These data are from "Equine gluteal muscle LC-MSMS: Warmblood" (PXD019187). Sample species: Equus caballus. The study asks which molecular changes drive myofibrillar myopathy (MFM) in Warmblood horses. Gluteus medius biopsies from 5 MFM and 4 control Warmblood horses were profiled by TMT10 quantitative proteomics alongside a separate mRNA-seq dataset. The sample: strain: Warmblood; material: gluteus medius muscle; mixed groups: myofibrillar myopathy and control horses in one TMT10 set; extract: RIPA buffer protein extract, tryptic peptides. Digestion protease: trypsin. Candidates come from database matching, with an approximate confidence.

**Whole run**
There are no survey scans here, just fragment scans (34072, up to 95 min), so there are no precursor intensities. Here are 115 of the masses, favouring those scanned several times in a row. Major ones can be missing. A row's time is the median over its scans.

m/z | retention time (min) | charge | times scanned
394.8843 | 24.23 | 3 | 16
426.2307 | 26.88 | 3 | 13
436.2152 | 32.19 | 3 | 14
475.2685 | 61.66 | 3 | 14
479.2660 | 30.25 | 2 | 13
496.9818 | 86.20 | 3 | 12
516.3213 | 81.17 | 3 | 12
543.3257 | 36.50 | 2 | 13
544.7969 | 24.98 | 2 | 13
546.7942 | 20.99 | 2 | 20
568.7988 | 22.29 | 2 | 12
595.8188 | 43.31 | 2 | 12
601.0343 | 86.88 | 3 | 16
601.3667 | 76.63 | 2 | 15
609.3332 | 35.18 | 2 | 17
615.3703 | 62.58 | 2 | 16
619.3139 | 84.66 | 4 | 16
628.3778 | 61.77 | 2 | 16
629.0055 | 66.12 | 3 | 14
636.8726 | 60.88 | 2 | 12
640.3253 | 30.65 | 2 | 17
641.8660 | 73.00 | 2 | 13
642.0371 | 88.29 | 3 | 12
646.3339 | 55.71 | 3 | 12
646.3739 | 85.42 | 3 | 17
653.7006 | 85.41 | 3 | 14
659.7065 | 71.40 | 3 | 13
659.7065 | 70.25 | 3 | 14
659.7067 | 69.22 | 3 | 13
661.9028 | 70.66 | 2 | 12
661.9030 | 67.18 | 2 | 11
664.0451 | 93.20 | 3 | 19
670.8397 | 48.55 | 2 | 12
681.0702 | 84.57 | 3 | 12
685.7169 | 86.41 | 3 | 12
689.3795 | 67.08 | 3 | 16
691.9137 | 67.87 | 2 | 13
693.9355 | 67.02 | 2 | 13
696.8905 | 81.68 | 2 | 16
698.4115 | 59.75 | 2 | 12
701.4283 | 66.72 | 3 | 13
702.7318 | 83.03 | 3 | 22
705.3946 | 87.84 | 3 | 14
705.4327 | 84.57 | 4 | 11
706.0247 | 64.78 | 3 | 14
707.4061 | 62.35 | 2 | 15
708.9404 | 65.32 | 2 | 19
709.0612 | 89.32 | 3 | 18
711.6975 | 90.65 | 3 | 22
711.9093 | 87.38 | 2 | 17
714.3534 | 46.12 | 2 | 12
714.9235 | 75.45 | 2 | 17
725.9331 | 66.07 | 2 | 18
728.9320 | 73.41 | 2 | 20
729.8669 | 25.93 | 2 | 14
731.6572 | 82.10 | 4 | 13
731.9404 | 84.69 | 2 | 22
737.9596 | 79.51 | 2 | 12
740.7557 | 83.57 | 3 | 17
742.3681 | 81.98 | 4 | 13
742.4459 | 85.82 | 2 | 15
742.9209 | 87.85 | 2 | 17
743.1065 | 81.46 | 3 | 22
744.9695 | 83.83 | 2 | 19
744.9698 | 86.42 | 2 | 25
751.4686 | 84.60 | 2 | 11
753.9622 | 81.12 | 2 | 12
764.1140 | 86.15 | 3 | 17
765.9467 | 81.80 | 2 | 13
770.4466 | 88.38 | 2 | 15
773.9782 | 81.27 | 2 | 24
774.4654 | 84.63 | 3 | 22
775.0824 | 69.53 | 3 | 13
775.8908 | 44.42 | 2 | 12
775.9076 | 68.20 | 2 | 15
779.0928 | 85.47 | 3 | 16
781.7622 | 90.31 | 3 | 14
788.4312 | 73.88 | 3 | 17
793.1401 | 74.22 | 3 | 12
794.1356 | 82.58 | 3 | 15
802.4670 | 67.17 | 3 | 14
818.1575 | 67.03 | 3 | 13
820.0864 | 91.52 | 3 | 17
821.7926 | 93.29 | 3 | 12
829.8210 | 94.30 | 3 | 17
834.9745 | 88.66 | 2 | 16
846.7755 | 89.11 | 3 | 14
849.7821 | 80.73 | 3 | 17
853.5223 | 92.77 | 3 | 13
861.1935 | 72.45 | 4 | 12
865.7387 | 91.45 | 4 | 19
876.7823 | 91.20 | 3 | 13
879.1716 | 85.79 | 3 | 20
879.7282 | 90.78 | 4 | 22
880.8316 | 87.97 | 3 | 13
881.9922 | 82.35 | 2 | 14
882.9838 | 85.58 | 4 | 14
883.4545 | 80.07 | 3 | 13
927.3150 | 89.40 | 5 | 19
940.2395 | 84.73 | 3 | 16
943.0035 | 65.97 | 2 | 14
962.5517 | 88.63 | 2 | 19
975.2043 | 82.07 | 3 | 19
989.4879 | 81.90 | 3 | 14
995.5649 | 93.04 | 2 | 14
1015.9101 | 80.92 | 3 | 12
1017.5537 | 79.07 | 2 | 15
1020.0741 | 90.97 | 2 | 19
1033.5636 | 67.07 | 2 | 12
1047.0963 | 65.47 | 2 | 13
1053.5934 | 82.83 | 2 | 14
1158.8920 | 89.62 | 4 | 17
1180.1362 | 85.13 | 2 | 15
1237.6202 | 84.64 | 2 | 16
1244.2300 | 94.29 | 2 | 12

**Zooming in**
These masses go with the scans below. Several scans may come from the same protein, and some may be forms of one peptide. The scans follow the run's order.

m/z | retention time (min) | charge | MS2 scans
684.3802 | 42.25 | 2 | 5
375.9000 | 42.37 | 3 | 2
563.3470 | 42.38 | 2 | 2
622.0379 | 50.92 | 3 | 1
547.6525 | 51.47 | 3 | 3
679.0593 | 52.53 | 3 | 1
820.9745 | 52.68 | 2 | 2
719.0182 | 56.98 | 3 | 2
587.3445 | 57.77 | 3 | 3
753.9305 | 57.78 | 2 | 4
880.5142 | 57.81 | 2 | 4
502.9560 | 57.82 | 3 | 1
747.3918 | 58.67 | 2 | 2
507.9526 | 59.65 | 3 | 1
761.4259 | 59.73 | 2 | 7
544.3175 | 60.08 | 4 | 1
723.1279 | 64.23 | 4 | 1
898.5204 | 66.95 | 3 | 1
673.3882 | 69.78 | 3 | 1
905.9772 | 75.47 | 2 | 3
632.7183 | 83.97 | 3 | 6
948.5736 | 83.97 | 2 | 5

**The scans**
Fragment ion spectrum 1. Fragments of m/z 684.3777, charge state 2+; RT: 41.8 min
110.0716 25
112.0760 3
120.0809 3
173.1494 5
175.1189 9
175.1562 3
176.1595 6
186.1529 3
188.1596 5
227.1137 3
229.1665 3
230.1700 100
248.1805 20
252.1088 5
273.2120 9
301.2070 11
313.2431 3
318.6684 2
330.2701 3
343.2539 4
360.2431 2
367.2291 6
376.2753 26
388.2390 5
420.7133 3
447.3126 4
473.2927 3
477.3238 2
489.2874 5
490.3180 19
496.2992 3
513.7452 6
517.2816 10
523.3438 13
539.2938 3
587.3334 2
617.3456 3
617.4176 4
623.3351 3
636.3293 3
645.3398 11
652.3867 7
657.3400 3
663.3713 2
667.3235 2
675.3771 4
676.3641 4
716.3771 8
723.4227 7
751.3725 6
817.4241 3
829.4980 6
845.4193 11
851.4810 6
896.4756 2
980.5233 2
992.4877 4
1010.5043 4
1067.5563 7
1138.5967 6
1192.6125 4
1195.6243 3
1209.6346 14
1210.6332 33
Explained peaks: 376.28 is y1 +K[TMT6plex], 523.34 is y2 +F, 652.39 is y3 +E, 723.42 is y4 +A, 851.48 is y5 +Q, 980.52 is y6 +E, 1067.56 is y7 +S, 301.21 is b1 +[TMT6plex]-A, 388.24 is b2 +S, 517.28 is b3 +E, 645.34 is b4 +Q, 716.38 is b5 +A, 845.42 is b6 +E, 992.49 is b7 +F, 273.21 is a1, 360.24 is a2, 489.29 is a3, 617.35 is a4, 817.42 is a6, 675.38 is prec-18^2+, 120.08 is immonium F, 230.17 is intact tag
Top hit: [TMT6plex]-ASEQAEFK[TMT6plex], probability 99%

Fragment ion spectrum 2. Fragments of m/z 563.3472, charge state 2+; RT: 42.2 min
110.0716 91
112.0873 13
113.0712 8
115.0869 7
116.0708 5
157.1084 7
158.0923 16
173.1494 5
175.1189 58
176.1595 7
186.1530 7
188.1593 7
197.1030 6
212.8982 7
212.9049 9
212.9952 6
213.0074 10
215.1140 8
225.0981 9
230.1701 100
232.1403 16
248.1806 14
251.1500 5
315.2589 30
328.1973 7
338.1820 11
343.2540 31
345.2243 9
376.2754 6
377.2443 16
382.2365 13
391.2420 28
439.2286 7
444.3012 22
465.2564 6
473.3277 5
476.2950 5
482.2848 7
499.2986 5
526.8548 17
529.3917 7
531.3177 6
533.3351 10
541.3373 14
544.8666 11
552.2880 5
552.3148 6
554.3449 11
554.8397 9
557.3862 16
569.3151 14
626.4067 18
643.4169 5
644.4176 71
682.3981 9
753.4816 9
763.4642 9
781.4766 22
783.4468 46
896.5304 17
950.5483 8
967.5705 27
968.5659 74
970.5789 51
Explained peaks: 175.12 is y1 +R, 232.14 is y2 +G, 345.22 is y3 +I, 482.28 is y4 +H, 569.32 is y5 +S, 682.40 is y6 +I, 783.45 is y7 +T, 343.25 is b1 +[TMT6plex]-I, 444.30 is b2 +T, 557.39 is b3 +I, 644.42 is b4 +S, 781.48 is b5 +H, 391.24 is b5^2+, 476.30 is b7^2+ +IG, 157.11 is y1-18, 158.09 is y1-17, 215.11 is y2-17, 328.20 is y3-17, 465.26 is y4-17, 552.29 is y5-17, 626.41 is b4-18, 763.46 is b5-18, 382.24 is b5-18^2+, 315.26 is a1, 529.39 is a3, 753.48 is a5, 554.34 is prec-18^2+, 554.84 is prec-17^2+, 197.10 is SH-28 internal, 225.10 is SH internal, 251.15 is HI internal, 338.18 is ISH internal, 439.23 is TISH internal, 110.07 is immonium H, 112.09 is immonium R-17, 230.17 is intact tag
Top hit: [TMT6plex]-ITISHIGR, probability 99%

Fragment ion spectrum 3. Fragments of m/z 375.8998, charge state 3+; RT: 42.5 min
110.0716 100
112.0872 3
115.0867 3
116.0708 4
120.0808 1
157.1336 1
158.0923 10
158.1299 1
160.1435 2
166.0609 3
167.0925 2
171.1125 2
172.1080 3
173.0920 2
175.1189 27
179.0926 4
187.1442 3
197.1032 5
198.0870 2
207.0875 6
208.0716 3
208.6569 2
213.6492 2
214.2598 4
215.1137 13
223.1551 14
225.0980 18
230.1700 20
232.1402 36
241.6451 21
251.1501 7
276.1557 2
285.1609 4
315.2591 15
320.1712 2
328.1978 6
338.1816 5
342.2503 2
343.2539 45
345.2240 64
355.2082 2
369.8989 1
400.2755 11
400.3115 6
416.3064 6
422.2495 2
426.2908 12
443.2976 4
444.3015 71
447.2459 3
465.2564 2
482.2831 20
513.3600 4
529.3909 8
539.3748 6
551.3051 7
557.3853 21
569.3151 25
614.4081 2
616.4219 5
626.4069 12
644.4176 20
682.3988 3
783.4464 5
Same neutral mass as scan 2, at another charge and at about the same time. Shared peaks include that scan's b4, y1, y2, y3, y4, y5, y6 and y7.
Explained peaks: 175.12 is y1 +R, 232.14 is y2 +G, 345.22 is y3 +I, 482.28 is y4 +H, 241.65 is y4^2+, 569.32 is y5 +S, 285.16 is y5^2+, 682.40 is y6 +I, 783.45 is y7 +T, 343.25 is b1 +[TMT6plex]-I, 444.30 is b2 +T, 557.39 is b3 +I, 644.42 is b4 +S, 158.09 is y1-17, 215.11 is y2-17, 328.20 is y3-17, 465.26 is y4-17, 551.31 is y5-18, 276.16 is y5-18^2+, 426.29 is b2-18, 539.37 is b3-18, 626.41 is b4-18, 315.26 is a1, 416.31 is a2, 529.39 is a3, 616.42 is a4, 369.90 is prec-18^3+, 171.11 is IG internal, 197.10 is SH-28 internal, 207.09 is SH-18 internal, 223.16 is HI-28 internal, 225.10 is SH internal, 251.15 is HI internal, 320.17 is ISH-18 internal, 338.18 is ISH internal, 110.07 is immonium H, 112.09 is immonium R-17, 230.17 is intact tag
Top hit: [TMT6plex]-ITISHIGR, probability 99%

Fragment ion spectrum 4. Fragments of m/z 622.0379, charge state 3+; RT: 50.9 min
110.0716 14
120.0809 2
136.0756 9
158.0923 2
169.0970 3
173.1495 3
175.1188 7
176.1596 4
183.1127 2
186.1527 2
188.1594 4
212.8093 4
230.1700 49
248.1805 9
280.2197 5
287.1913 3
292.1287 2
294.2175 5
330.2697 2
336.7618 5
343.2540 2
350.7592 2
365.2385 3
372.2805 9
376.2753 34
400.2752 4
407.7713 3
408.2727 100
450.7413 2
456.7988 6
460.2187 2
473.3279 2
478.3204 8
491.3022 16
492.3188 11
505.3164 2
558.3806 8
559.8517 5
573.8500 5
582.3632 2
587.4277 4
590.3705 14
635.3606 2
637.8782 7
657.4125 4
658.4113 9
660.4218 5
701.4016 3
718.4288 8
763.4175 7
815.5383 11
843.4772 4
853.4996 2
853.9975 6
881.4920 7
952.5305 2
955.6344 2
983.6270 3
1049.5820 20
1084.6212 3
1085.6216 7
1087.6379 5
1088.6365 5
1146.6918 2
Explained peaks: 376.28 is y1 +K[TMT6plex], 491.30 is y2 +D, 590.37 is y3 +V, 718.43 is y4 +Q, 881.49 is y5 +Y, 952.53 is y6 +A, 1049.58 is y7 +P, 587.43 is b1 +[TMT6plex]-K[TMT6plex], 294.22 is b1^2+, 350.76 is b2^2+ +L, 815.54 is b3 +D, 408.27 is b3^2+, 456.80 is b4^2+ +P, 983.63 is b5 +A, 492.32 is b5^2+, 1146.69 is b6 +Y, 573.85 is b6^2+, 637.88 is b7^2+ +Q, 701.40 is y4-17, 955.63 is a5, 169.10 is PA internal, 292.13 is YQ internal, 460.22 is PAYQ internal, 136.08 is immonium Y, 230.17 is intact tag
Top hit: [TMT6plex]-K[TMT6plex]LDPAYQVDK[TMT6plex], probability 99%

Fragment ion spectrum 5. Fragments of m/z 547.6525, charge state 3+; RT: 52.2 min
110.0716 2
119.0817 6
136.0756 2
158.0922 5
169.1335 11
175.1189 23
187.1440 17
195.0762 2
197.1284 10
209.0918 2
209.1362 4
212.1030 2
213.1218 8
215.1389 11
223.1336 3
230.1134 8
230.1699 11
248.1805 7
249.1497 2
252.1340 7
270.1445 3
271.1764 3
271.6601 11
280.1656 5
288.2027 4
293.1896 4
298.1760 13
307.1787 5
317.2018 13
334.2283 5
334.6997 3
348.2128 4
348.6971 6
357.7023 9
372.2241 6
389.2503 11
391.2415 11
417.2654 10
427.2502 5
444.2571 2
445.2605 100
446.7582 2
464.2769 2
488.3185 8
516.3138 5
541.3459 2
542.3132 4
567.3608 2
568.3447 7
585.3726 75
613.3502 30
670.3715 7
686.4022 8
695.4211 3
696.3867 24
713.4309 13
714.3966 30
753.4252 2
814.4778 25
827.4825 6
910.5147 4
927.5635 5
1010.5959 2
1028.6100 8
Explained peaks: 175.12 is y1 +R, 288.20 is y2 +I, 389.25 is y3 +T, 488.32 is y4 +V, 585.37 is y5 +P, 293.19 is y5^2+, 713.43 is y6 +Q, 814.48 is y7 +T, 927.56 is y8 +L, 1028.61 is y9 +T, 317.20 is b1 +[TMT6plex]-S, 445.26 is b2 +Q, 542.31 is b3 +P, 613.35 is b4 +A, 714.40 is b5 +T, 827.48 is b6 +L, 158.09 is y1-17, 271.18 is y2-17, 372.22 is y3-17, 567.36 is y5-18, 568.34 is y5-17, 695.42 is y6-18, 348.21 is y6-18^2+, 1010.60 is y9-18, 427.25 is b2-18, 696.39 is b5-18, 910.51 is b7-18, 417.27 is a2, 686.40 is a5, 169.13 is PV-28 internal, 187.14 is TL-28 internal, 197.13 is PV internal, 212.10 is TQ-18 internal, 215.14 is TL internal, 230.11 is TQ internal, 252.13 is PAT-18 internal, 270.14 is PAT internal, 280.17 is PVT-18 internal, 298.18 is PVT internal, 230.17 is intact tag
Top hit: [TMT6plex]-SQPATLTQPVTIR, probability 99%

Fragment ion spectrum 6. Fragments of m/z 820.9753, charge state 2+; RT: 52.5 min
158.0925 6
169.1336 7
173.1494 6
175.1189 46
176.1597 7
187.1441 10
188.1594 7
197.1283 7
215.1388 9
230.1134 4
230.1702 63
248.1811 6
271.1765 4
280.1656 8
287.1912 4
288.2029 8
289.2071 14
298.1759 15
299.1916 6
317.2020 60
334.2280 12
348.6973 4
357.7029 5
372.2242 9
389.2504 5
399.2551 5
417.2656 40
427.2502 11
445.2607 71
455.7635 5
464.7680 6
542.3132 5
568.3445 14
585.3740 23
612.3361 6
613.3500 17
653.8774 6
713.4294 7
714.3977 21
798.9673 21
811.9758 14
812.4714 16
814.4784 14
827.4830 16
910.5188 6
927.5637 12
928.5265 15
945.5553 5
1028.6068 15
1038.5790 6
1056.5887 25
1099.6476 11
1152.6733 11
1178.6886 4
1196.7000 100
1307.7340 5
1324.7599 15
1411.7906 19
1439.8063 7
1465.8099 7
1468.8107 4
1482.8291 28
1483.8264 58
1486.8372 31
The same neutral mass as scan 5, at another charge and at about the same time. The peaks in common include scan 5's y1, y2, y3, y5, y6, y7, y8 and y9.
Explained peaks: 175.12 is y1 +R, 288.20 is y2 +I, 389.25 is y3 +T, 585.37 is y5 +PV, 713.43 is y6 +Q, 814.48 is y7 +T, 927.56 is y8 +L, 1028.61 is y9 +T, 1099.65 is y10 +A, 1196.70 is y11 +P, 1324.76 is y12 +Q, 317.20 is b1 +[TMT6plex]-S, 445.26 is b2 +Q, 542.31 is b3 +P, 613.35 is b4 +A, 714.40 is b5 +T, 827.48 is b6 +L, 928.53 is b7 +T, 1056.59 is b8 +Q, 158.09 is y1-17, 271.18 is y2-17, 372.22 is y3-17, 568.34 is y5-17, 1178.69 is y11-18, 1307.73 is y12-17, 653.88 is y12-18^2+, 427.25 is b2-18, 910.52 is b7-18, 1038.58 is b8-18, 289.21 is a1, 417.27 is a2, 811.98 is prec-18^2+, 812.47 is prec-17^2+, 169.13 is PV-28 internal, 187.14 is TL-28 internal, 197.13 is PV internal, 215.14 is TL internal, 230.11 is TQ internal, 280.17 is PVT-18 internal, 298.18 is PVT internal, 612.34 is PATLTQ internal, 230.17 is intact tag
Top hit: [TMT6plex]-SQPATLTQPVTIR, probability 99%

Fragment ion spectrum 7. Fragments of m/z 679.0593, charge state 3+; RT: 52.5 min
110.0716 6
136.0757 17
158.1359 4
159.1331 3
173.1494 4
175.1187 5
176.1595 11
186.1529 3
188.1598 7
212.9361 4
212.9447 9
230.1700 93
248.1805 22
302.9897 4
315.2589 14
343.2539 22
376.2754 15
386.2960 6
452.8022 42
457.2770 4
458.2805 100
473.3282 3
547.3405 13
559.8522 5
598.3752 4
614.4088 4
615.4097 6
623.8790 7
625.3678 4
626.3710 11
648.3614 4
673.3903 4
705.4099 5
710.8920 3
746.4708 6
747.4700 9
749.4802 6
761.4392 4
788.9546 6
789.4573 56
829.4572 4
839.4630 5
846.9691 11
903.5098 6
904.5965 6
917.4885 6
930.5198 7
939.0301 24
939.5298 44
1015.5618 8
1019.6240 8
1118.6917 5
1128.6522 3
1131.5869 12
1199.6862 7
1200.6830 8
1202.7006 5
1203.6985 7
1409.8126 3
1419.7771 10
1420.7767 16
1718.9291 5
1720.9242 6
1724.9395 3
Explained peaks: 376.28 is y1 +K[TMT6plex], 547.34 is y3 +GN, 904.60 is y4 +K[TMT6plex], 452.80 is y4^2+, 1019.62 is y5 +D, 1118.69 is y6 +V, 559.85 is y6^2+, 623.88 is y7^2+ +Q, 1409.81 is y8 +Y, 705.41 is y8^2+, 789.46 is y10^2+ +PA, 846.97 is y11^2+ +D, 343.25 is b1 +[TMT6plex]-L, 458.28 is b2 +D, 626.37 is b4 +PA, 917.49 is b6 +YQ, 1131.59 is b8 +VD, 315.26 is a1, 598.38 is a4, 673.39 is prec-17^3+, 136.08 is immonium Y, 230.17 is intact tag
Top hit: [TMT6plex]-LDPAYQVDK[TMT6plex]GNK[TMT6plex], probability 99%

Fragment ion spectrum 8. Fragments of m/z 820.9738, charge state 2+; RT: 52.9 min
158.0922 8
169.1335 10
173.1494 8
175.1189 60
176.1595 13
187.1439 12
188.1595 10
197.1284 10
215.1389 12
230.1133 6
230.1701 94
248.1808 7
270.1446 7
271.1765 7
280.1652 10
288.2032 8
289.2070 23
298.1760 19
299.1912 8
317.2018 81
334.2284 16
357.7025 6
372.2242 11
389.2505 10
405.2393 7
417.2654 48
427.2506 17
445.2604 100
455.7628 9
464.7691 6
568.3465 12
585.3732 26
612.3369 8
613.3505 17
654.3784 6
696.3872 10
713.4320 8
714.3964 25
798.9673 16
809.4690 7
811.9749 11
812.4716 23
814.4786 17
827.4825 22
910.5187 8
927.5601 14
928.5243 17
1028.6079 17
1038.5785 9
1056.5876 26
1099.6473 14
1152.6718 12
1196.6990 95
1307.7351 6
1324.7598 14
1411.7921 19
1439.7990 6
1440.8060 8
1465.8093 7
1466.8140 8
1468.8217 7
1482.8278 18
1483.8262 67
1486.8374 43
Same neutral mass as scan 5, at another charge. Shared peaks include that scan's y1, y2, y3, y5, y6, y7, y8 and y9.
Explained peaks: 175.12 is y1 +R, 288.20 is y2 +I, 389.25 is y3 +T, 585.37 is y5 +PV, 713.43 is y6 +Q, 814.48 is y7 +T, 927.56 is y8 +L, 1028.61 is y9 +T, 1099.65 is y10 +A, 1196.70 is y11 +P, 1324.76 is y12 +Q, 317.20 is b1 +[TMT6plex]-S, 445.26 is b2 +Q, 613.35 is b4 +PA, 714.40 is b5 +T, 827.48 is b6 +L, 928.52 is b7 +T, 1056.59 is b8 +Q, 158.09 is y1-17, 271.18 is y2-17, 372.22 is y3-17, 568.35 is y5-17, 1307.74 is y12-17, 427.25 is b2-18, 696.39 is b5-18, 809.47 is b6-18, 910.52 is b7-18, 1038.58 is b8-18, 289.21 is a1, 417.27 is a2, 811.97 is prec-18^2+, 812.47 is prec-17^2+, 169.13 is PV-28 internal, 187.14 is TL-28 internal, 197.13 is PV internal, 215.14 is TL internal, 230.11 is TQ internal, 270.14 is PAT internal, 280.17 is PVT-18 internal, 298.18 is PVT internal, 612.34 is PATLTQ internal, 230.17 is intact tag
Top hit: [TMT6plex]-SQPATLTQPVTIR, probability 99%

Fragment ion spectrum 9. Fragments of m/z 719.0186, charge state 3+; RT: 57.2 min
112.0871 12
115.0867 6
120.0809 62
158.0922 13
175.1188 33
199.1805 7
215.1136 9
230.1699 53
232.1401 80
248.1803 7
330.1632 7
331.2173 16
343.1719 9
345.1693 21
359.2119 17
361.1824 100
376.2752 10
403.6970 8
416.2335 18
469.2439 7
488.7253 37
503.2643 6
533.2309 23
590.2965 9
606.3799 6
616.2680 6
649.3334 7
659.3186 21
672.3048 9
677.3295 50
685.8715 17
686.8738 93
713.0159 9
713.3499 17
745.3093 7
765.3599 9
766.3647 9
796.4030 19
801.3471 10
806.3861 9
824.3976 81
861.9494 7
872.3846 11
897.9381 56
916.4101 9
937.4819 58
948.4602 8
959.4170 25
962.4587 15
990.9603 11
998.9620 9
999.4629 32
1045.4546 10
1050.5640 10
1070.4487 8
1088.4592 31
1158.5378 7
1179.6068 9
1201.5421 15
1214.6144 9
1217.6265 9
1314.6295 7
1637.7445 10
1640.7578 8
Explained peaks: 175.12 is y1 +R, 232.14 is y2 +G, 361.18 is y3 +E, 533.23 is y5 +GD, 345.17 is y6^2+ +R, 488.73 is y9^2+ +SAE, 359.21 is b1 +[TMT6plex]-E, 416.23 is b2 +G, 503.26 is b3 +S, 590.30 is b4 +S, 677.33 is b5 +S, 824.40 is b6 +F, 937.48 is b7 +L, 1050.56 is b8 +I, 1179.61 is b9 +E, 897.94 is b15^2+, 962.46 is b16^2+ +E, 990.96 is b17^2+ +G, 158.09 is y1-17, 215.11 is y2-17, 343.17 is y3-18, 672.30 is y6-17, 801.35 is y7-17, 872.38 is y8-17, 959.42 is y9-17, 1088.46 is y10-17, 1201.54 is y11-17, 1314.63 is y12-17, 659.32 is b5-18, 806.39 is b6-18, 331.22 is a1, 649.33 is a5, 796.40 is a6, 713.02 is prec-18^3+, 713.35 is prec-17^3+, 330.16 is IES internal, 112.09 is immonium R-17, 120.08 is immonium F, 230.17 is intact tag
Top hit: [TMT6plex]-EGSSSFLIESAERGDEGR, probability 99%

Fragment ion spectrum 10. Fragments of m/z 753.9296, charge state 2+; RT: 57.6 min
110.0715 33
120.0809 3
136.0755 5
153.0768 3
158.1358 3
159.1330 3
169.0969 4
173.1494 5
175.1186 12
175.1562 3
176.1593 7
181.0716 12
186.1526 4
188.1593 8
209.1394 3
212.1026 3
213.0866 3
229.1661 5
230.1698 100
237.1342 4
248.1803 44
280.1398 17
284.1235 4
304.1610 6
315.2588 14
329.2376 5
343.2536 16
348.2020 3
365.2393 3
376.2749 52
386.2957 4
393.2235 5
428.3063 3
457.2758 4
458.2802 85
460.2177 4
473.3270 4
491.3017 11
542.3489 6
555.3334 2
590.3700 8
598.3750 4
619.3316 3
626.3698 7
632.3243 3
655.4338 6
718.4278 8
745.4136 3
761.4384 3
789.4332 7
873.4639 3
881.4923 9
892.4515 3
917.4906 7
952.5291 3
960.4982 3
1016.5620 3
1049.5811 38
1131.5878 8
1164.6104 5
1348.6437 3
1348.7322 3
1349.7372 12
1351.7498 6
Against scan 4, the neutral mass is about 357.25 Da lighter. Shared peaks include scan 4's y1, y2, y3, y4, y5, y6 and y7. Moved by the same mass: that scan's b3 to 458.28 (b2 here), b5 to 626.37 (b4 here), b6 to 789.43 (b5 here).
Explained peaks: 376.27 is y1 +K[TMT6plex], 491.30 is y2 +D, 590.37 is y3 +V, 718.43 is y4 +Q, 881.49 is y5 +Y, 952.53 is y6 +A, 1049.58 is y7 +P, 1164.61 is y8 +D, 343.25 is b1 +[TMT6plex]-L, 458.28 is b2 +D, 555.33 is b3 +P, 626.37 is b4 +A, 789.43 is b5 +Y, 917.49 is b6 +Q, 1016.56 is b7 +V, 1131.59 is b8 +D, 315.26 is a1, 598.38 is a4, 761.44 is a5, 745.41 is prec-17^2+, 169.10 is PA internal, 213.09 is DP internal, 284.12 is DPA internal, 460.22 is PAYQ internal, 136.08 is immonium Y, 230.17 is intact tag
Top hit: [TMT6plex]-LDPAYQVDK[TMT6plex], probability 99%

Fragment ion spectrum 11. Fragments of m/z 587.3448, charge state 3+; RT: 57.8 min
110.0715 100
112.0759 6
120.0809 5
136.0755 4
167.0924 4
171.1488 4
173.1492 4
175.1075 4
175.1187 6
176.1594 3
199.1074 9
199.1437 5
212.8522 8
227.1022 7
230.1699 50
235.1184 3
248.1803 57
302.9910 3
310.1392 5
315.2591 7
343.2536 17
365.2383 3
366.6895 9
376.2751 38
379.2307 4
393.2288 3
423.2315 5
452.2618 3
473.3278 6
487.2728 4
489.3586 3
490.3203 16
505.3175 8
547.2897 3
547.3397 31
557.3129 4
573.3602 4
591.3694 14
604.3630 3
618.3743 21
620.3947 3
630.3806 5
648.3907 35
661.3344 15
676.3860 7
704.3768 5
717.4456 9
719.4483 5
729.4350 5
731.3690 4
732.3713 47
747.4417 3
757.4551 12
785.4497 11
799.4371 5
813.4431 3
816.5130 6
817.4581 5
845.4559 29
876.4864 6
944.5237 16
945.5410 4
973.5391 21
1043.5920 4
Explained peaks: 376.28 is y1 +K[TMT6plex], 490.32 is y2 +N, 547.34 is y3 +G, 618.37 is y4 +A, 717.45 is y5 +V, 816.51 is y6 +V, 547.29 is b3 +[TMT6plex]-TSE, 661.33 is b4 +N, 732.37 is b5 +A, 845.46 is b6 +I, 944.52 is b7 +V, 1043.59 is b8 +V, 704.38 is a5, 817.46 is a6, 230.17 is intact tag
Top hit: [TMT6plex]-TSENAIVVVAGNK[TMT6plex], probability 99%

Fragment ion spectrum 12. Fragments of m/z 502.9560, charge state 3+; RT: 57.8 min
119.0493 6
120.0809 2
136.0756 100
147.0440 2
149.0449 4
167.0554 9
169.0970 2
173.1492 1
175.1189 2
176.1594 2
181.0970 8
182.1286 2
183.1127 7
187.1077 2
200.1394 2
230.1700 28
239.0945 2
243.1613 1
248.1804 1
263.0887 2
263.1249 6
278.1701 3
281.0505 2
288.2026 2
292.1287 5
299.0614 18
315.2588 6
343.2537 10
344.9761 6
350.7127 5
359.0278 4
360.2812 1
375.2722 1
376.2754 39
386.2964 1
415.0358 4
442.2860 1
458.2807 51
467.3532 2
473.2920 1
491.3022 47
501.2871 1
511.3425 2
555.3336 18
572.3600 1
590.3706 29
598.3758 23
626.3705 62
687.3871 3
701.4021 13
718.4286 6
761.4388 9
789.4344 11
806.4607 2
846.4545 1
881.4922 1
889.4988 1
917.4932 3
The same neutral mass as scan 10, in a different charge state and at about the same time. The peaks in common include that scan's b4, b5, b6, y1, y2, y3, y4 and y5.
Explained peaks: 376.28 is y1 +K[TMT6plex], 491.30 is y2 +D, 590.37 is y3 +V, 718.43 is y4 +Q, 881.49 is y5 +Y, 343.25 is b1 +[TMT6plex]-L, 458.28 is b2 +D, 555.33 is b3 +P, 626.37 is b4 +A, 789.43 is b5 +Y, 917.49 is b6 +Q, 473.29 is y2-18, 572.36 is y3-18, 701.40 is y4-17, 350.71 is y4-18^2+, 315.26 is a1, 598.38 is a4, 761.44 is a5, 889.50 is a6, 169.10 is PA internal, 292.13 is YQ internal, 136.08 is immonium Y, 230.17 is intact tag
Top hit: [TMT6plex]-LDPAYQVDK[TMT6plex], probability 99%

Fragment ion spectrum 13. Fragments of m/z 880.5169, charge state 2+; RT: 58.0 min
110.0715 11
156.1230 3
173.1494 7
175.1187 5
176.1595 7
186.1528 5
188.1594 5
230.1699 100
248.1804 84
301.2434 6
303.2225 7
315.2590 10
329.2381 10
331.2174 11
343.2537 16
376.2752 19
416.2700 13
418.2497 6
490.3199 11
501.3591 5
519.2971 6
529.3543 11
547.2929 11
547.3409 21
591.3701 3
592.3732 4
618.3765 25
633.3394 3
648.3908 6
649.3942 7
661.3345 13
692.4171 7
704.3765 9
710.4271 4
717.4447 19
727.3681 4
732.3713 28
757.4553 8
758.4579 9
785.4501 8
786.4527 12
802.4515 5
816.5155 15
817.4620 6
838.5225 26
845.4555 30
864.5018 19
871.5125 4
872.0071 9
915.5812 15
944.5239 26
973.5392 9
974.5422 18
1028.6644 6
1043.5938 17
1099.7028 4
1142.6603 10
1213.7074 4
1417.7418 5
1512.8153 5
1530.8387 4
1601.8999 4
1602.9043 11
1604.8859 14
Same neutral mass as scan 11, at another charge and at about the same time. Recurring here: that scan's b7, b8, y1, y2, y3, y4, y5 and y6.
Explained peaks: 376.28 is y1 +K[TMT6plex], 490.32 is y2 +N, 547.34 is y3 +G, 618.38 is y4 +A, 717.44 is y5 +V, 816.52 is y6 +V, 915.58 is y7 +V, 1028.66 is y8 +I, 1099.70 is y9 +A, 331.22 is b1 +[TMT6plex]-T, 418.25 is b2 +S, 547.29 is b3 +E, 661.33 is b4 +N, 732.37 is b5 +A, 845.46 is b6 +I, 944.52 is b7 +V, 1043.59 is b8 +V, 1142.66 is b9 +V, 1213.71 is b10 +A, 303.22 is a1, 519.30 is a3, 633.34 is a4, 704.38 is a5, 817.46 is a6, 871.51 is prec-18^2+, 872.01 is prec-17^2+, 230.17 is intact tag
Top hit: [TMT6plex]-TSENAIVVVAGNK[TMT6plex], probability 99%

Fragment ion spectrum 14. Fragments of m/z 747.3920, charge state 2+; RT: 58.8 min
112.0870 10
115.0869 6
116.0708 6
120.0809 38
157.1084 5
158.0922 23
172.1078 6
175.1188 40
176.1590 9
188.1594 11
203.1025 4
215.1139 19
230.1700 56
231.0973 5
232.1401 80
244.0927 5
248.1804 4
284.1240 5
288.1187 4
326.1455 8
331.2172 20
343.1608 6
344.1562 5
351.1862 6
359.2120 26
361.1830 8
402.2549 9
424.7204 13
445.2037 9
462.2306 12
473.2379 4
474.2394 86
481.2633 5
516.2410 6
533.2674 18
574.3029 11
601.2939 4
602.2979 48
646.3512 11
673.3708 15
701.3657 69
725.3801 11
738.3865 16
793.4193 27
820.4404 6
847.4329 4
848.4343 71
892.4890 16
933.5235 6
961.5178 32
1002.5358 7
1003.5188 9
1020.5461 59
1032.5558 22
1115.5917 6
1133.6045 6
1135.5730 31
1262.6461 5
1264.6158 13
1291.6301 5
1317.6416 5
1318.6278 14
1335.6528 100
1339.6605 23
Explained peaks: 175.12 is y1 +R, 232.14 is y2 +G, 361.18 is y3 +E, 462.23 is y4 +T, 533.27 is y5 +A, 646.35 is y6 +L, 793.42 is y7 +F, 892.49 is y8 +V, 1020.55 is y9 +Q, 1135.57 is y10 +D, 359.21 is b1 +[TMT6plex]-E, 474.24 is b2 +D, 602.30 is b3 +Q, 701.37 is b4 +V, 848.43 is b5 +F, 961.52 is b6 +L, 1032.56 is b7 +A, 1133.60 is b8 +T, 1262.65 is b9 +E, 157.11 is y1-18, 158.09 is y1-17, 215.11 is y2-17, 344.16 is y3-17, 445.20 is y4-17, 516.24 is y5-17, 1002.54 is y9-18, 1003.52 is y9-17, 1115.59 is b8-18, 331.22 is a1, 574.30 is a3, 673.37 is a4, 820.44 is a5, 933.52 is a6, 738.39 is prec-18^2+, 203.10 is TE-28 internal, 231.10 is TE internal, 244.09 is DQ internal, 288.12 is TEG internal, 343.16 is DQV internal, 112.09 is immonium R-17, 120.08 is immonium F, 230.17 is intact tag
Top hit: [TMT6plex]-EDQVFLATEGR, probability 99%

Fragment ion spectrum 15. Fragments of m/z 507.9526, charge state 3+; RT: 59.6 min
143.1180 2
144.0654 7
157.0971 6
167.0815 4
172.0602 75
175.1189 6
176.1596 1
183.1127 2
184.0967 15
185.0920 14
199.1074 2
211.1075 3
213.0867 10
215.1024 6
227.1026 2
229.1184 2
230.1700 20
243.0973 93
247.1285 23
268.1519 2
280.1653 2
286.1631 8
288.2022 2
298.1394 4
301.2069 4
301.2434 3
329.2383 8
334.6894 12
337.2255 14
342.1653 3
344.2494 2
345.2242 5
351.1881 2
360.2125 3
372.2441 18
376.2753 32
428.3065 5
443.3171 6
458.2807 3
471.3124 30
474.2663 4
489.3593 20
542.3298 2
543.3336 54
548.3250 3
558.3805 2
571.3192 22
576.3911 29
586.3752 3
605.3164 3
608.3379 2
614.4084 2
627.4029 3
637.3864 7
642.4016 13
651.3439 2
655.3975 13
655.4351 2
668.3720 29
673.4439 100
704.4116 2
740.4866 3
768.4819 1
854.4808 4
Explained peaks: 175.12 is y1 +R, 345.22 is y3 +AV, 474.27 is y4 +E, 571.32 is y5 +P, 286.16 is y5^2+, 668.37 is y6 +P, 334.69 is y6^2+, 329.24 is b1 +[TMT6plex]-V, 428.31 is b2 +V, 543.33 is b3 +D, 642.40 is b4 +V, 854.48 is b6 +PD, 651.34 is y6-17, 301.24 is a1, 614.41 is a4, 298.14 is PEA internal, 230.17 is intact tag
Top hit: [TMT6plex]-VVDVPDPPEAVR, probability 99%

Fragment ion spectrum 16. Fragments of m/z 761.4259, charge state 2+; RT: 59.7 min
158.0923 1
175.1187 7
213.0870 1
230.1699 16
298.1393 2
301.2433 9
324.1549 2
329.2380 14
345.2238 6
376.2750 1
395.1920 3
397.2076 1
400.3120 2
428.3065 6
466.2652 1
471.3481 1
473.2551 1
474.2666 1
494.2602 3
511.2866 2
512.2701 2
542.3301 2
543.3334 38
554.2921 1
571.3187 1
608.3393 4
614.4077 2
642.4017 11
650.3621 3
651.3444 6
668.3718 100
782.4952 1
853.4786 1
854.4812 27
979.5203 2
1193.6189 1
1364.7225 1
The same neutral mass as scan 15, at another charge and at about the same time. The peaks in common include scan 15's b3, b4, b6, y1, y3, y4, y5 and y6.
Explained peaks: 175.12 is y1 +R, 345.22 is y3 +AV, 474.27 is y4 +E, 571.32 is y5 +P, 668.37 is y6 +P, 979.52 is y9 +VPD, 1193.62 is y11 +VD, 329.24 is b1 +[TMT6plex]-V, 428.31 is b2 +V, 543.33 is b3 +D, 642.40 is b4 +V, 854.48 is b6 +PD, 158.09 is y1-17, 554.29 is y5-17, 650.36 is y6-18, 651.34 is y6-17, 301.24 is a1, 400.31 is a2, 614.41 is a4, 213.09 is PD internal, 298.14 is PEA internal, 324.15 is PPE internal, 395.19 is PPEA internal, 397.21 is PEAV internal, 494.26 is PPEAV internal, 230.17 is intact tag
Top hit: [TMT6plex]-VVDVPDPPEAVR, probability 99%

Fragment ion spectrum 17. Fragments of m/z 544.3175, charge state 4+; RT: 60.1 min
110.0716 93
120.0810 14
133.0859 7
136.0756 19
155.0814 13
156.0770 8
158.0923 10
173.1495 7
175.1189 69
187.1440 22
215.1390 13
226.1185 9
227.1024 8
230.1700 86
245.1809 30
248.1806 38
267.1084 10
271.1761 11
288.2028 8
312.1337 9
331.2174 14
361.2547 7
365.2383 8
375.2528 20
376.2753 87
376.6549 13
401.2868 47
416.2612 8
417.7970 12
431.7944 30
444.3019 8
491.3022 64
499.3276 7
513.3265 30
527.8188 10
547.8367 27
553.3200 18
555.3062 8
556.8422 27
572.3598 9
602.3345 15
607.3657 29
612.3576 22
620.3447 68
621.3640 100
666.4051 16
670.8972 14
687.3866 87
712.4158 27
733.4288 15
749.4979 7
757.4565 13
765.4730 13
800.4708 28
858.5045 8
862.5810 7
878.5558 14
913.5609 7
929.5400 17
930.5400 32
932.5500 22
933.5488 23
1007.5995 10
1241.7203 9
Explained peaks: 376.28 is y1 +K[TMT6plex], 491.30 is y2 +D, 620.34 is y3 +E, 733.43 is y4 +L, 933.55 is y6 +VT, 749.50 is b4, 375.25 is b4^2+, 862.58 is b5 +I, 431.79 is b5^2+, 513.33 is b6^2+ +Y, 556.84 is b7^2+ +S, 1241.72 is b8 +E, 621.36 is b8^2+, 670.90 is b9^2+ +V, 602.33 is y3-18, 547.84 is b7-18^2+, 612.36 is b8-18^2+, 712.42 is b10-18^2+, 187.14 is TL-28 internal, 215.14 is TL internal, 110.07 is immonium H, 136.08 is immonium Y, 230.17 is intact tag
Top hit: [TMT6plex]-RHILIYSEVTLEDK[TMT6plex], probability 99%

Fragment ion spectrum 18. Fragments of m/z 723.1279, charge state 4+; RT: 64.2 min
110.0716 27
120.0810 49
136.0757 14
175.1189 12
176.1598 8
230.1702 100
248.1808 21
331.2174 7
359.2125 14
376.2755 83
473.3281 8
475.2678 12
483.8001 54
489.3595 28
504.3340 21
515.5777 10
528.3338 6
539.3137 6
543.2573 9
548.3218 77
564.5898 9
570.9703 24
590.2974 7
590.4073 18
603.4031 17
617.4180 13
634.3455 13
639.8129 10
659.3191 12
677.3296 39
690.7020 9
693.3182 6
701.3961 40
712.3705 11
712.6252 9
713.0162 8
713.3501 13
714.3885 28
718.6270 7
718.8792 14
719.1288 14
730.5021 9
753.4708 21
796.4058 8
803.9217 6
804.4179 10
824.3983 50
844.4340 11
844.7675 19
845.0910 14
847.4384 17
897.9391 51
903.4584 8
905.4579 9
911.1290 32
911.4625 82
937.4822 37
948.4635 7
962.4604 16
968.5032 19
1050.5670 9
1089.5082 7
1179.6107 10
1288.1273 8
Compared with scan 9, the neutral mass is about 734.45 Da heavier. Shared peaks include that scan's b4, b5, b6, b7, b8, b9, b15^2+ and b16^2+.
Explained peaks: 376.28 is y1 +K[TMT6plex], 489.36 is y2 +I, 590.41 is y3 +T, 753.47 is y4 +Y, 483.80 is y6^2+ +GR, 548.32 is y7^2+ +E, 634.35 is y9^2+ +GD, 475.27 is y10^3+ +R, 570.97 is y13^3+ +SAE, 844.43 is y21^3+, 359.21 is b1 +[TMT6plex]-E, 590.30 is b4 +GSS, 677.33 is b5 +S, 824.40 is b6 +F, 937.48 is b7 +L, 1050.57 is b8 +I, 1179.61 is b9 +E, 897.94 is b15^2+, 962.46 is b16^2+ +E, 713.02 is b18^3+ +GR, 539.31 is y7-18^2+, 803.92 is y12-17^2+, 847.44 is y13-17^2+, 911.46 is y14-18^2+, 968.50 is y15-17^2+, 659.32 is b5-18, 331.22 is a1, 796.41 is a6, 718.63 is prec-18^4+, 718.88 is prec-17^4+, 120.08 is immonium F, 136.08 is immonium Y, 230.17 is intact tag, 713.35 is b18^3+ M+1, 719.13 is prec-17^4+ M+1, 804.42 is y12-17^2+ M+1, 844.77 is y21^3+ M+1
Top hit: [TMT6plex]-EGSSSFLIESAERGDEGRYTIK[TMT6plex], probability 99%

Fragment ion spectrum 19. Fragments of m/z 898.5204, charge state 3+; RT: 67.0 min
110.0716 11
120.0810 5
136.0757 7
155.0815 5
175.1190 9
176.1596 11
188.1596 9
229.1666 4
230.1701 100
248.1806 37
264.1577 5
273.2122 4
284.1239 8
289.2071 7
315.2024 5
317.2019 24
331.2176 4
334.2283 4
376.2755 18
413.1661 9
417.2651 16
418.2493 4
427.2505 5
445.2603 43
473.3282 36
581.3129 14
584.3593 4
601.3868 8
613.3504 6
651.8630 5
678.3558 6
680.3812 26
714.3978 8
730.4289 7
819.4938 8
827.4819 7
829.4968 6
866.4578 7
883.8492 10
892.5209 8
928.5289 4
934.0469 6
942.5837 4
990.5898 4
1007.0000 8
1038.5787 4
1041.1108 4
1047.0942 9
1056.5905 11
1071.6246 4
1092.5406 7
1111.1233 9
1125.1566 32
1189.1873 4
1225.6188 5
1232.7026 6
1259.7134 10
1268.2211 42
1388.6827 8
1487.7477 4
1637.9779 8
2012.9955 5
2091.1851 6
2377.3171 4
Against scan 6, this peptide measures about 1052.60 Da heavier. Recurring here: that scan's b1, b2, b4, b5, b6, b7 and b8. Moved by the same mass: scan 6's y5 to 1637.98 (y12 here).
Explained peaks: 376.28 is y1 +K[TMT6plex], 473.33 is y2 +P, 601.39 is y3 +Q, 730.43 is y4 +E, 829.50 is y5 +V, 942.58 is y6 +I, 1071.62 is y7 +E, 1637.98 is y12, 819.49 is y12^2+, 934.05 is y14^2+ +TQ, 990.59 is y15^2+ +L, 1041.11 is y16^2+ +T, 1125.16 is y18^2+ +PA, 1189.19 is y19^2+ +Q, 317.20 is b1 +[TMT6plex]-S, 445.26 is b2 +Q, 613.35 is b4 +PA, 714.40 is b5 +T, 827.48 is b6 +L, 928.53 is b7 +T, 1056.59 is b8 +Q, 1047.09 is b17^2+, 1111.12 is b18^2+ +Q, 584.36 is y3-17, 427.25 is b2-18, 1038.58 is b8-18, 289.21 is a1, 417.27 is a2, 892.52 is prec-18^3+, 230.17 is intact tag
Top hit: [TMT6plex]-SQPATLTQPVTIREIVEQPK[TMT6plex], probability 99%

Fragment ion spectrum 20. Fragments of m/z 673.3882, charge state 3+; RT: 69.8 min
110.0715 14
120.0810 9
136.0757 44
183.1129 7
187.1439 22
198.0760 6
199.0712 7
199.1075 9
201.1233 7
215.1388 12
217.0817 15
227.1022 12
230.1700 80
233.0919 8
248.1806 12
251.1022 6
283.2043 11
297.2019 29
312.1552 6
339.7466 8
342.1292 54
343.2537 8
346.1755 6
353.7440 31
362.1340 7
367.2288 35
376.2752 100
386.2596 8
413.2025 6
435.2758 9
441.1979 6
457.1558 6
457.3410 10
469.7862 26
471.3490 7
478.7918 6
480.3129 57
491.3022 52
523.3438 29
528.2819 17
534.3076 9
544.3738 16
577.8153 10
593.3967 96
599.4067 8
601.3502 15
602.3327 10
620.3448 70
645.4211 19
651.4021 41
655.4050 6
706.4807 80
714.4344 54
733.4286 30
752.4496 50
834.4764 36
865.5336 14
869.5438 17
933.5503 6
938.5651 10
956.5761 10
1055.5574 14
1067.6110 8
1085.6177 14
Compared with scan 17, the neutral mass is about 156.10 Da lighter. The peaks in common include scan 17's y1, y2, y3, y4 and y6. Shifted by that mass, divided by the ion's charge: that scan's b4 to 593.40 (b3 here), b4^2+ to 297.20 (b3^2+ here), b5 to 706.48 (b4 here), b5^2+ to 353.74 (b4^2+ here), b6^2+ to 435.28 (b5^2+ here).
Explained peaks: 376.28 is y1 +K[TMT6plex], 491.30 is y2 +D, 620.34 is y3 +E, 733.43 is y4 +L, 834.48 is y5 +T, 933.55 is y6 +V, 367.23 is b1 +[TMT6plex]-H, 480.31 is b2 +I, 593.40 is b3 +L, 297.20 is b3^2+, 706.48 is b4 +I, 353.74 is b4^2+, 869.54 is b5 +Y, 435.28 is b5^2+, 956.58 is b6 +S, 478.79 is b6^2+, 1085.62 is b7 +E, 602.33 is y3-18, 938.57 is b6-18, 469.79 is b6-18^2+, 1067.61 is b7-18, 534.31 is b7-18^2+, 183.11 is VT-18 internal, 187.14 is TL-28 internal, 199.07 is SE-18 internal, 201.12 is VT internal, 215.14 is TL internal, 217.08 is SE internal, 233.09 is YS-18 internal, 251.10 is YS internal, 110.07 is immonium H, 136.08 is immonium Y, 230.17 is intact tag
Top hit: [TMT6plex]-HILIYSEVTLEDK[TMT6plex], probability 99%

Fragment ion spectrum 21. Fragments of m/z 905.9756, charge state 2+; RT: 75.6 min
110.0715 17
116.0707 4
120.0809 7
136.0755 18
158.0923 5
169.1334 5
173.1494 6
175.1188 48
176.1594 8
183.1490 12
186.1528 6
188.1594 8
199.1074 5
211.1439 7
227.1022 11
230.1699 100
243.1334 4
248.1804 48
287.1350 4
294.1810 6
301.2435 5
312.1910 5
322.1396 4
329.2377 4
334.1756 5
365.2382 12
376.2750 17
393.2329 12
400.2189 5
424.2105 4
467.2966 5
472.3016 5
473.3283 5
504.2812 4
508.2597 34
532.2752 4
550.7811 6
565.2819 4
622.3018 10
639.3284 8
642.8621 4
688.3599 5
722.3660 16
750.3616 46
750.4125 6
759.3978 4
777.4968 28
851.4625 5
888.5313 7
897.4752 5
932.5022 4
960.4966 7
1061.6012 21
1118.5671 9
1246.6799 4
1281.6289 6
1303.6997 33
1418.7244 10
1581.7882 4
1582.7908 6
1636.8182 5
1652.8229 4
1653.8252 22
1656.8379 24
Explained peaks: 175.12 is y1 +R, 750.41 is y6, 851.46 is y7 +T, 1061.60 is y9 +PL, 1246.68 is y11 +GQ, 1303.70 is y12 +G, 1418.72 is y13 +D, 393.23 is b1 +[TMT6plex]-Y, 508.26 is b2 +D, 565.28 is b3 +G, 622.30 is b4 +G, 750.36 is b5 +Q, 960.50 is b7 +PL, 1118.57 is b9 +TG, 1281.63 is b10 +Y, 158.09 is y1-17, 287.14 is y2-17, 400.22 is y3-17, 365.24 is a1, 722.37 is a5, 932.50 is a7, 183.15 is PL-28 internal, 211.14 is PL internal, 243.13 is LE internal, 294.18 is PLT-18 internal, 312.19 is PLT internal, 322.14 is TGY internal, 334.18 is GYL internal, 532.28 is PLTGY internal, 136.08 is immonium Y, 230.17 is intact tag
Top hit: [TMT6plex]-YDGGQPLTGYLLER, probability 99%

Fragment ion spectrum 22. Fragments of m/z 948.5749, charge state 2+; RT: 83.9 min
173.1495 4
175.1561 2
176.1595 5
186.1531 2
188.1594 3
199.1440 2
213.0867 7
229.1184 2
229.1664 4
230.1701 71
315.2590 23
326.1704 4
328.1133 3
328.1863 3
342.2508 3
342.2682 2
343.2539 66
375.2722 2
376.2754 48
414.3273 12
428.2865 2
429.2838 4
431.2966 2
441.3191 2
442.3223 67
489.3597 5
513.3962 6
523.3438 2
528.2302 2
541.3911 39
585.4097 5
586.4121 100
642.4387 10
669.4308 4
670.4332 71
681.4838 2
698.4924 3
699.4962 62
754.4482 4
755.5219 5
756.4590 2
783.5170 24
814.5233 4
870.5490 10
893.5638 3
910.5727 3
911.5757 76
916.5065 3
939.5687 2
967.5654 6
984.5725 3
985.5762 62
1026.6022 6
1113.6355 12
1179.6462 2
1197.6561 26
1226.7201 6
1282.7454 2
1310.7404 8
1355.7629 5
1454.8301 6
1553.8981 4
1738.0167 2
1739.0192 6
Explained peaks: 376.28 is y1 +K[TMT6plex], 489.36 is y2 +L, 586.41 is y3 +P, 699.50 is y4 +L, 814.52 is y5 +D, 911.58 is y6 +P, 1026.60 is y7 +D, 1113.64 is y8 +S, 1226.72 is y9 +I, 1355.76 is y10 +E, 1454.83 is y11 +V, 1553.90 is y12 +V, 343.25 is b1 +[TMT6plex]-L, 442.32 is b2 +V, 541.39 is b3 +V, 670.43 is b4 +E, 783.52 is b5 +I, 870.55 is b6 +S, 985.58 is b7 +D, 1197.66 is b9 +PD, 1310.74 is b10 +L, 681.48 is y4-18, 893.56 is y6-18, 967.57 is b7-18, 1179.65 is b9-18, 315.26 is a1, 414.33 is a2, 513.40 is a3, 642.44 is a4, 755.52 is a5, 1282.75 is a10, 939.57 is prec-18^2+, 199.14 is VV internal, 213.09 is DP internal, 229.12 is VE internal, 326.17 is PDL internal, 328.11 is DPD internal, 328.19 is VVE internal, 230.17 is intact tag
Top hit: [TMT6plex]-LVVEISDPDLPLK[TMT6plex], probability 99%

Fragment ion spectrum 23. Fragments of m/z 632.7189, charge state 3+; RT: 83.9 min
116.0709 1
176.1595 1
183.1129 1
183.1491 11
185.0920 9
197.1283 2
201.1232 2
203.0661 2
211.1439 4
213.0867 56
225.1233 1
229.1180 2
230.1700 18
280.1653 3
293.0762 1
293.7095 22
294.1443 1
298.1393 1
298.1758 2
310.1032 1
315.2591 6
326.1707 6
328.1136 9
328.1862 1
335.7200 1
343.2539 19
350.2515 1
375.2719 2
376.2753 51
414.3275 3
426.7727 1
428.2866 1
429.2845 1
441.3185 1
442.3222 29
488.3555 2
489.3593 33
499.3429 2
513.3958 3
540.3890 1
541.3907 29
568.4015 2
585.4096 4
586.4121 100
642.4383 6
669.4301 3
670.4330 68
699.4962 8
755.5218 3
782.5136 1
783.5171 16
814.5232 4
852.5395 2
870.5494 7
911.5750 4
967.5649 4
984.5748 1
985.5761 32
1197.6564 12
Same neutral mass as scan 22, at another charge and at about the same time. The peaks in common include that scan's b7, b9, y1, y2, y3, y4, y5 and y6.
Explained peaks: 376.28 is y1 +K[TMT6plex], 489.36 is y2 +L, 586.41 is y3 +P, 293.71 is y3^2+, 699.50 is y4 +L, 350.25 is y4^2+, 814.52 is y5 +D, 911.58 is y6 +P, 343.25 is b1 +[TMT6plex]-L, 442.32 is b2 +V, 541.39 is b3 +V, 670.43 is b4 +E, 783.52 is b5 +I, 870.55 is b6 +S, 985.58 is b7 +D, 1197.66 is b9 +PD, 568.40 is y3-18, 852.54 is b6-18, 967.56 is b7-18, 315.26 is a1, 414.33 is a2, 513.40 is a3, 642.44 is a4, 755.52 is a5, 183.11 is IS-18 internal, 183.15 is LP-28 internal, 185.09 is DP-28 internal, 201.12 is IS internal, 203.07 is SD internal, 211.14 is LP internal, 213.09 is DP internal, 229.12 is VE internal, 326.17 is PDL internal, 328.11 is DPD internal, 328.19 is VVE internal, 230.17 is intact tag
Top hit: [TMT6plex]-LVVEISDPDLPLK[TMT6plex], probability 99%

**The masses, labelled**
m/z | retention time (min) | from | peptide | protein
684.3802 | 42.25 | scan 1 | [TMT6plex]-ASEQAEFK[TMT6plex] | MYBPC2
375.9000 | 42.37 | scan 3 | [TMT6plex]-ITISHIGR | MYBPC2
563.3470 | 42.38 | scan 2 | [TMT6plex]-ITISHIGR | MYBPC2
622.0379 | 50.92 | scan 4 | [TMT6plex]-K[TMT6plex]LDPAYQVDK[TMT6plex] | MYBPC2
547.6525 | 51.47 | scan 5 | [TMT6plex]-SQPATLTQPVTIR | MYBPC2
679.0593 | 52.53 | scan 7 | [TMT6plex]-LDPAYQVDK[TMT6plex]GNK[TMT6plex] | MYBPC2
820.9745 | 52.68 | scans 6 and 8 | [TMT6plex]-SQPATLTQPVTIR | MYBPC2
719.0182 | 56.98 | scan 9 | [TMT6plex]-EGSSSFLIESAERGDEGR | MYBPC2
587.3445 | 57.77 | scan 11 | [TMT6plex]-TSENAIVVVAGNK[TMT6plex] | MYBPC2
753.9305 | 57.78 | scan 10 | [TMT6plex]-LDPAYQVDK[TMT6plex] | MYBPC2
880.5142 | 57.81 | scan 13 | [TMT6plex]-TSENAIVVVAGNK[TMT6plex] | MYBPC2
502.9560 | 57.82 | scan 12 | [TMT6plex]-LDPAYQVDK[TMT6plex] | MYBPC2
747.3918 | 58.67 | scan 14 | [TMT6plex]-EDQVFLATEGR | MYBPC2
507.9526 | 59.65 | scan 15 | [TMT6plex]-VVDVPDPPEAVR | MYBPC2
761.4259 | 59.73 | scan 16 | [TMT6plex]-VVDVPDPPEAVR | MYBPC2
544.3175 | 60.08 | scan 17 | [TMT6plex]-RHILIYSEVTLEDK[TMT6plex] | MYBPC2
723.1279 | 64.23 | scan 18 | [TMT6plex]-EGSSSFLIESAERGDEGRYTIK[TMT6plex] | MYBPC2
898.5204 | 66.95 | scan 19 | [TMT6plex]-SQPATLTQPVTIREIVEQPK[TMT6plex] | MYBPC2
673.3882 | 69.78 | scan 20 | [TMT6plex]-HILIYSEVTLEDK[TMT6plex] | MYBPC2
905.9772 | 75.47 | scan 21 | [TMT6plex]-YDGGQPLTGYLLER | MYBPC2
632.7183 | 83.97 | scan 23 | [TMT6plex]-LVVEISDPDLPLK[TMT6plex] | MYBPC2
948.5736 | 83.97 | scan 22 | [TMT6plex]-LVVEISDPDLPLK[TMT6plex] | MYBPC2

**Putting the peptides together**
- Scans 1, 2, 3, 4, 5, 6, 7, 8, 9, 10, 11, 12, 13, 14, 15, 16, 17, 18, 19, 20, 21, 22 and 23: 16 peptides of Myosin-binding protein C, fast-type (MYBPC2, A0A9L0SFH1). These scans cover residues 303-315, 318-330, 445-458, 494-501, 526-533, 591-603, 623-633, 640-661, 677-688, 706-719 and 862-881 of its 1183 residues.